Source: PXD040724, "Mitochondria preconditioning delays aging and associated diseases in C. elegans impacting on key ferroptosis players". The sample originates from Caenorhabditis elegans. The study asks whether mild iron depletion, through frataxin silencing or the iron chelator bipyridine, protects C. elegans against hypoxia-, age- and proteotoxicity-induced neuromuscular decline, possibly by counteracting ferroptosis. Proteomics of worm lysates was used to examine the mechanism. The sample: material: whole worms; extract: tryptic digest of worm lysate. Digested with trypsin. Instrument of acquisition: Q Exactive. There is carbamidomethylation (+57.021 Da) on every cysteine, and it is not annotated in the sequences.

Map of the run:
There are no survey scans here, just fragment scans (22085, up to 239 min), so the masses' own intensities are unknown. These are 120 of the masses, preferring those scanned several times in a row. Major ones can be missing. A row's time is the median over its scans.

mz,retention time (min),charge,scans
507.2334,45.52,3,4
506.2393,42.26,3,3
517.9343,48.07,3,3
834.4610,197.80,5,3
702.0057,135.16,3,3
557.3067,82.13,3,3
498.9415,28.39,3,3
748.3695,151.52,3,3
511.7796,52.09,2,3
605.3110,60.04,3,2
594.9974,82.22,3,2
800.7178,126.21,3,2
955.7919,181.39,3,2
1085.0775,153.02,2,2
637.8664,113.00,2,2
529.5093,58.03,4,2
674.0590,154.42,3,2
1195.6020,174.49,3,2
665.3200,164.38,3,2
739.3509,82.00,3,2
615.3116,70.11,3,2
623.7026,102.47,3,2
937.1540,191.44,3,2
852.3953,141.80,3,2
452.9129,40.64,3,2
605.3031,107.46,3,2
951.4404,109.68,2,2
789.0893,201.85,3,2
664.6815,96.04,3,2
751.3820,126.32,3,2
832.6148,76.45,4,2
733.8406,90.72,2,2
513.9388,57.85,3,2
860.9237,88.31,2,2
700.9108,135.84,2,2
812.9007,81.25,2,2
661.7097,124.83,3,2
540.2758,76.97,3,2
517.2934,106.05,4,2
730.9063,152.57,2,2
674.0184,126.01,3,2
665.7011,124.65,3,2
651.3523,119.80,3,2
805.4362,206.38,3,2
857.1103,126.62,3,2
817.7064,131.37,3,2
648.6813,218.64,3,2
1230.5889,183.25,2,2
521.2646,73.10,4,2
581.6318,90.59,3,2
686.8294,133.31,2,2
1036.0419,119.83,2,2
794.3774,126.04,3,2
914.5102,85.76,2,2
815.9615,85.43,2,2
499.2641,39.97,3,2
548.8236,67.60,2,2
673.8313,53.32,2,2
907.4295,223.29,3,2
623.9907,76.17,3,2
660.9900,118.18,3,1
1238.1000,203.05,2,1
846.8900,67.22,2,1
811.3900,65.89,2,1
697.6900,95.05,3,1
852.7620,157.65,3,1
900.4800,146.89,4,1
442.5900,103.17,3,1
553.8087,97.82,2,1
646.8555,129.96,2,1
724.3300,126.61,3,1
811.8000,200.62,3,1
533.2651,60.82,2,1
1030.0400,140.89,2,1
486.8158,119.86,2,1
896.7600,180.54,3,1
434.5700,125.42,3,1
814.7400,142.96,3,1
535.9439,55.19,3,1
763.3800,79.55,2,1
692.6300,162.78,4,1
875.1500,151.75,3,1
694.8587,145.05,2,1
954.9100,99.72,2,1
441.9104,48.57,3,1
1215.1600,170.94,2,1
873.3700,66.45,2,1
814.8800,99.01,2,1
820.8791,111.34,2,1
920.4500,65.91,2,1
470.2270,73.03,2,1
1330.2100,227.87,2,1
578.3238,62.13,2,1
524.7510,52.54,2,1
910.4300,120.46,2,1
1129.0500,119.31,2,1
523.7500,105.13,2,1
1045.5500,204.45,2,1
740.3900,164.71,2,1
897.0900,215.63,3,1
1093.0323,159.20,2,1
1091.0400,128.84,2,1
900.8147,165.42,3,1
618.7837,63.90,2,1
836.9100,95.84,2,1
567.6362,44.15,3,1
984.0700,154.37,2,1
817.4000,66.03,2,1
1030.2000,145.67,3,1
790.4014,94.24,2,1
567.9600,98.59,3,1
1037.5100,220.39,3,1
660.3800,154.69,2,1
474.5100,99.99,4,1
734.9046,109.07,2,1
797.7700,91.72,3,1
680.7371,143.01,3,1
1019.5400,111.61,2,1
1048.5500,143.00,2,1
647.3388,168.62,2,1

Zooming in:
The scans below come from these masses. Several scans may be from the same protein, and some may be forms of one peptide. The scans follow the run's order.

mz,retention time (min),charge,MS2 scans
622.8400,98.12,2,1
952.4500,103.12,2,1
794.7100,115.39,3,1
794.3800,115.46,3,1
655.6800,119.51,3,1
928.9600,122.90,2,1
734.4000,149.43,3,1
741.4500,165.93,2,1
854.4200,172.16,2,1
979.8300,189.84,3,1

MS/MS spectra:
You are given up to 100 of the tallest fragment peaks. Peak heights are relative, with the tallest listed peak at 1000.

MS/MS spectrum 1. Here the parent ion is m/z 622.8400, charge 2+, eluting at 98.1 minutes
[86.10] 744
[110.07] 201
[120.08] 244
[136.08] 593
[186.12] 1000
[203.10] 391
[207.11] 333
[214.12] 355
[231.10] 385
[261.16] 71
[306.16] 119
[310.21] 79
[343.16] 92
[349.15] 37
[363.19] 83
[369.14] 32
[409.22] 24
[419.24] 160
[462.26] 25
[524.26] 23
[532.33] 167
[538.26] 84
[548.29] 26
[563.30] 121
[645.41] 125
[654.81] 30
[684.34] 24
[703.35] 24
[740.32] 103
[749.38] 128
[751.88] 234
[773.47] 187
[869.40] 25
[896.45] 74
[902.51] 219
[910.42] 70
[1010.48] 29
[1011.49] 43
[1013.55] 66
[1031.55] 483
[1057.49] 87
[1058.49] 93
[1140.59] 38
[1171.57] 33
Best candidate: NVEEQLIIMR - 99%
Protein: Centromere/kinetochore protein zw10 homolog (czw-1, Q19642)
Peaks accounted for: 306.16 y2 | 419.24 y3 | 532.33 y4 | 645.41 y5 | 773.47 y6 | 902.51 y7 | 1031.55 y8 | 214.12 b2 | 343.16 b3 | 1013.55 y8-18 | 186.12 a2 | 86.10 imm(L/I)
Likely co-fragmented peptide: TEMPPHLFAVSDEAYR (3+), giving 231.10 b2 | 409.22 y3 | 538.26 y4 | 740.32 y6 | 910.42 y8

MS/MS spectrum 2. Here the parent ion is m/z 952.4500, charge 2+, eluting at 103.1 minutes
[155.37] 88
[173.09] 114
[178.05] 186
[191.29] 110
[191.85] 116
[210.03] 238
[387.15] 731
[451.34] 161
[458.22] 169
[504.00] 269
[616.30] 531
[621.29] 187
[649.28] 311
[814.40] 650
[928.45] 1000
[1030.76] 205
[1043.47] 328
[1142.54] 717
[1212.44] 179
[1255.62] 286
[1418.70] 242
Best candidate: DGVDVYIVDNPTPDQTR - 99%
Protein: Centromere/kinetochore protein zw10 homolog (czw-1, Q19642)
Peaks accounted for: 616.30 y5 | 814.40 y7 | 928.45 y8 | 1043.47 y9 | 1142.54 y10 | 1255.62 y11 | 1418.70 y12 | 387.15 b4 | 649.28 b6 | 621.29 a6

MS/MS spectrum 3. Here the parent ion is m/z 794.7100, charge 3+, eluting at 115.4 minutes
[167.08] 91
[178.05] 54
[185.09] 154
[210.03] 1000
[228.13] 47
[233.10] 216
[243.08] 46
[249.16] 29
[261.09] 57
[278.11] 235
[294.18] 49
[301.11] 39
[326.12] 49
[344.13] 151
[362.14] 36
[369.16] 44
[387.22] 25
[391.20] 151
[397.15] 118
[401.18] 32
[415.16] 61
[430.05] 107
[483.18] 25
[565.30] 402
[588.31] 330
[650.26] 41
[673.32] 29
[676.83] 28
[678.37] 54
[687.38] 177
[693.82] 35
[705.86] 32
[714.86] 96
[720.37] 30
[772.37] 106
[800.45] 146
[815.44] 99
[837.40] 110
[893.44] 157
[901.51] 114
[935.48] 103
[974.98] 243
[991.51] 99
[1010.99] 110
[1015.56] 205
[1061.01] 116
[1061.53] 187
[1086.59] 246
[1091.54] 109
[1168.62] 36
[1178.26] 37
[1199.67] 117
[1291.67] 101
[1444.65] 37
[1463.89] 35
Best candidate: EMTAYLEDHSIFEHLPASYK with an M+1 precursor - 99%
Protein: Centromere/kinetochore protein zw10 homolog (czw-1, Q19642)
Peaks accounted for: 565.30 y5 | 678.37 y6 | 815.44 y7 | 1091.54 y9 | 1291.67 y11 | 714.86 y12^2 | 772.37 y13^2 | 893.44 y15^2 | 974.98 y16^2 | 1061.01 y18^2 | 261.09 b2 | 362.14 b3 | 705.86 y12-18^2 | 243.08 b2-18 | 344.13 b3-18 | 415.16 b4-18 | 233.10 a2

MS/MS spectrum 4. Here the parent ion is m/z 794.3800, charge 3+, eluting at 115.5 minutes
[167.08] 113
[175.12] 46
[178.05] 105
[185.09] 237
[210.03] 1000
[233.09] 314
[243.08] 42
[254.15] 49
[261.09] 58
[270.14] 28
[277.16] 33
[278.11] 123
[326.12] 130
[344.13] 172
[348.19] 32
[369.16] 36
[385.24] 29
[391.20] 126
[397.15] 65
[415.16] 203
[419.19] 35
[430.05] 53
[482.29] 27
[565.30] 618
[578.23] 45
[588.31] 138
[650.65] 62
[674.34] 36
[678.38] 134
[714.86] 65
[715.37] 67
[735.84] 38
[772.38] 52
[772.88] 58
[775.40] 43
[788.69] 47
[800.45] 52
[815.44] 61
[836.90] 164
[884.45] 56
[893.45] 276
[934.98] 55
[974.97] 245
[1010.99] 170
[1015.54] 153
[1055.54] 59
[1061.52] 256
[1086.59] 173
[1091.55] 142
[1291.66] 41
Best candidate: EMTAYLEDHSIFEHLPASYK - 99%
Protein: Centromere/kinetochore protein zw10 homolog (czw-1, Q19642)
Peaks accounted for: 565.30 y5 | 678.38 y6 | 815.44 y7 | 1091.55 y9 | 1291.66 y11 | 714.86 y12^2 | 772.38 y13^2 | 836.90 y14^2 | 893.45 y15^2 | 974.97 y16^2 | 261.09 b2 | 884.45 y15-18^2 | 243.08 b2-18 | 344.13 b3-18 | 415.16 b4-18 | 578.23 b5-18 | 233.09 a2 | 788.69 parent-17^3 | 277.16 internal YL | 348.19 internal AYL | 419.19 internal PASY | 772.88 y13^2 13C

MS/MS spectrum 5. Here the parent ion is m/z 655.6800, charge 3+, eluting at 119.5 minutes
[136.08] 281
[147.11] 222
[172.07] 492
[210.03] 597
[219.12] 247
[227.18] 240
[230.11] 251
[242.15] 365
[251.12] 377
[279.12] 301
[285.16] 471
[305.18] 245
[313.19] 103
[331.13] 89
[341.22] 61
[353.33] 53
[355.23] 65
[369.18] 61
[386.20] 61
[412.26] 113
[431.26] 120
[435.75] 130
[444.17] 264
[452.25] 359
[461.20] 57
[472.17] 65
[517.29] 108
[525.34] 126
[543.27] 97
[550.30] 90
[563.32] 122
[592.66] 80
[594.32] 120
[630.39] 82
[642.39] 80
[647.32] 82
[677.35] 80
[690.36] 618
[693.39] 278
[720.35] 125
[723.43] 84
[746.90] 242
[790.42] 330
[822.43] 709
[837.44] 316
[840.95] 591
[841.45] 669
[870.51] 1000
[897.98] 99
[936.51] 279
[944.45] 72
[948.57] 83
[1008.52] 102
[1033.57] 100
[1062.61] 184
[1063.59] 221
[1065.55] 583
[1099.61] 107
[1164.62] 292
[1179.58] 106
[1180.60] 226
Best candidate: NGLTSISQDIVDKYGNLK - 99%
Protein: Centromere/kinetochore protein zw10 homolog (czw-1, Q19642)
Peaks accounted for: 147.11 y1 | 431.26 y4 | 594.32 y5 | 837.44 y7 | 936.51 y8 | 1164.62 y10 | 690.36 y12^2 | 746.90 y13^2 | 790.42 y14^2 | 840.95 y15^2 | 172.07 b2 | 285.16 b3 | 386.20 b4 | 677.35 b13-18^2 | 331.13 internal SQD | 136.08 imm(Y) | 841.45 y15^2 13C

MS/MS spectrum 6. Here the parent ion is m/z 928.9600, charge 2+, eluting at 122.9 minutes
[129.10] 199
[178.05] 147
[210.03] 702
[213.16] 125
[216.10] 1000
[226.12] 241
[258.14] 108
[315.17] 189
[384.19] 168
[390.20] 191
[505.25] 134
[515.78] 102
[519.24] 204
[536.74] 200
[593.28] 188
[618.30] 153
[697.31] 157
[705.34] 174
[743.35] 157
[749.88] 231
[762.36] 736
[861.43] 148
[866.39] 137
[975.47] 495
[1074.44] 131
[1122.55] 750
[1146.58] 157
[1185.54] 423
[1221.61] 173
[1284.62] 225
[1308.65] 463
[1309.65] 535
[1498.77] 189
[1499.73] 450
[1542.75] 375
Best candidate: TNVSFSVFNVGSVEDQK - 99%
Protein: Centromere/kinetochore protein zw10 homolog (czw-1, Q19642)
Peaks accounted for: 390.20 y3 | 519.24 y4 | 618.30 y5 | 705.34 y6 | 762.36 y7 | 861.43 y8 | 975.47 y9 | 1122.55 y10 | 1221.61 y11 | 1308.65 y12 | 1542.75 y14 | 216.10 b2 | 315.17 b3 | 129.10 y1-18 | 258.14 y2-17 | 384.19 b4-18 | 1309.65 y12 13C

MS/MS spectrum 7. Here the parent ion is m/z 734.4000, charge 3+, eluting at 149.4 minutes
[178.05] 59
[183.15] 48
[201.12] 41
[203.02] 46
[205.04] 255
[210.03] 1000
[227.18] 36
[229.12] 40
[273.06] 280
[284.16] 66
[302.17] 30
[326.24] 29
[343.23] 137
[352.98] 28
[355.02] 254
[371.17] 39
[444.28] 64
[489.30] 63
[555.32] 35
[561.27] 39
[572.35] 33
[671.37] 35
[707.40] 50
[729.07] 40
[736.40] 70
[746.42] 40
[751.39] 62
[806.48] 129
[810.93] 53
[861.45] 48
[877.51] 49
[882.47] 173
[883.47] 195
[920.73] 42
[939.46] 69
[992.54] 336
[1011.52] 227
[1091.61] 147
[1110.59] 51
Best candidate: LLHLETVADVVEFYQTPVK - 99%
Protein: Large ribosomal subunit protein mL50 (mrpl-50, Q22623)
Peaks accounted for: 343.23 y3 | 444.28 y4 | 572.35 y5 | 882.47 y7 | 1011.52 y8 | 1110.59 y9 | 227.18 b2 | 707.40 b6 | 806.48 b7 | 877.51 b8 | 992.54 b9 | 1091.61 b10 | 555.32 y5-17 | 883.47 y7 13C

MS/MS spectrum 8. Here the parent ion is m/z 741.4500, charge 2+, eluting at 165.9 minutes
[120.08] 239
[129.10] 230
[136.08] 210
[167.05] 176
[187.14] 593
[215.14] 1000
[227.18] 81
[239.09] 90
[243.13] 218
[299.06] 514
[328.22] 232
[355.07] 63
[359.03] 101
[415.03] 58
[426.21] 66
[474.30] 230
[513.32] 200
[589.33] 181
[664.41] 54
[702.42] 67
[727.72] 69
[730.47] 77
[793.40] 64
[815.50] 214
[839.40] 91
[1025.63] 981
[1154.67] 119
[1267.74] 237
Best candidate: TLLEPLLLDSVIR - 99%
Protein: Centromere/kinetochore protein zw10 homolog (czw-1, Q19642)
Peaks accounted for: 474.30 y4 | 589.33 y5 | 702.42 y6 | 815.50 y7 | 1025.63 y9 | 513.32 y9^2 | 1154.67 y10 | 215.14 b2 | 328.22 b3 | 187.14 a2 | 227.18 internal LL | 243.13 internal LE

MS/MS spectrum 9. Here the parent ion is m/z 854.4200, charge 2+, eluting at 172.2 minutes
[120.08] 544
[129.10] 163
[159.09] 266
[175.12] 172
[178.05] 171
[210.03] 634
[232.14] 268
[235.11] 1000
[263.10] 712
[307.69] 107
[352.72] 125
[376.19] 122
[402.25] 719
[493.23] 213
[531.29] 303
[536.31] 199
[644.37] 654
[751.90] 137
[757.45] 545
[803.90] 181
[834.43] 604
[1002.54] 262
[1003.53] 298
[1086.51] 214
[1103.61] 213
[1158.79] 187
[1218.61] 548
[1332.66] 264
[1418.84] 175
Best candidate: DFLNDTNMLLEGIGR - 99%
Protein: Centromere/kinetochore protein zw10 homolog (czw-1, Q19642)
Peaks accounted for: 175.12 y1 | 232.14 y2 | 402.25 y4 | 531.29 y5 | 644.37 y6 | 757.45 y7 | 1002.54 y9 | 1103.61 y10 | 1218.61 y11 | 1332.66 y12 | 263.10 b2 | 376.19 b3 | 235.11 a2 | 120.08 imm(F)

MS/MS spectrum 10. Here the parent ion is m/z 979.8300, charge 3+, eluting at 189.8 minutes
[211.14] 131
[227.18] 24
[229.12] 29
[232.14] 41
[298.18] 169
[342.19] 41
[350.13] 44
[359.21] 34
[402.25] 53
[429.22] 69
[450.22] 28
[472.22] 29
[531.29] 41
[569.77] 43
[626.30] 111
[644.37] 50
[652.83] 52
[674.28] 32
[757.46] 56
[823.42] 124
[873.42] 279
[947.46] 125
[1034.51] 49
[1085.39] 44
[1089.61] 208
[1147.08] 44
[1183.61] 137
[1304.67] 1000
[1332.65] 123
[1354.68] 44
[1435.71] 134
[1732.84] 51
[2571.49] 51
Best candidate: VEWGTAILACKDFLNDTNMLLEGIGR with an M+1 precursor - 90%
Protein: Centromere/kinetochore protein zw10 homolog (czw-1, Q19642)
Peaks accounted for: 232.14 y2 | 402.25 y4 | 531.29 y5 | 644.37 y6 | 757.46 y7 | 1332.65 y12 | 1147.08 y20^2 | 1354.68 y24^2 | 229.12 b2 | 472.22 b4 | 626.30 b6-18

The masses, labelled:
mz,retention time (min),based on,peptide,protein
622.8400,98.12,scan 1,NVEEQLIIMR,czw-1
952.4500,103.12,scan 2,DGVDVYIVDNPTPDQTR,czw-1
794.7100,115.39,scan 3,EMTAYLEDHSIFEHLPASYK with an M+1 precursor,czw-1
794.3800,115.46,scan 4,EMTAYLEDHSIFEHLPASYK,czw-1
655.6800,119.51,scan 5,NGLTSISQDIVDKYGNLK,czw-1
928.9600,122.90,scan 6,TNVSFSVFNVGSVEDQK,czw-1
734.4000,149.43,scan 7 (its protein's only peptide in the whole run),LLHLETVADVVEFYQTPVK,mrpl-50 (rests on one peptide)
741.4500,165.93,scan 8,TLLEPLLLDSVIR,czw-1
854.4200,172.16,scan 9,DFLNDTNMLLEGIGR,czw-1
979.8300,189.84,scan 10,VEWGTAILACKDFLNDTNMLLEGIGR with an M+1 precursor,czw-1

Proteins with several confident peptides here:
- Scans 1, 2, 3, 4, 5, 6, 8, 9 and 10: 8 peptides of Centromere/kinetochore protein zw10 homolog (czw-1, Q19642). These scans cover residues 17-34, 101-110, 117-142, 191-207, 246-262, 552-564 and 583-602 of its 778 residues.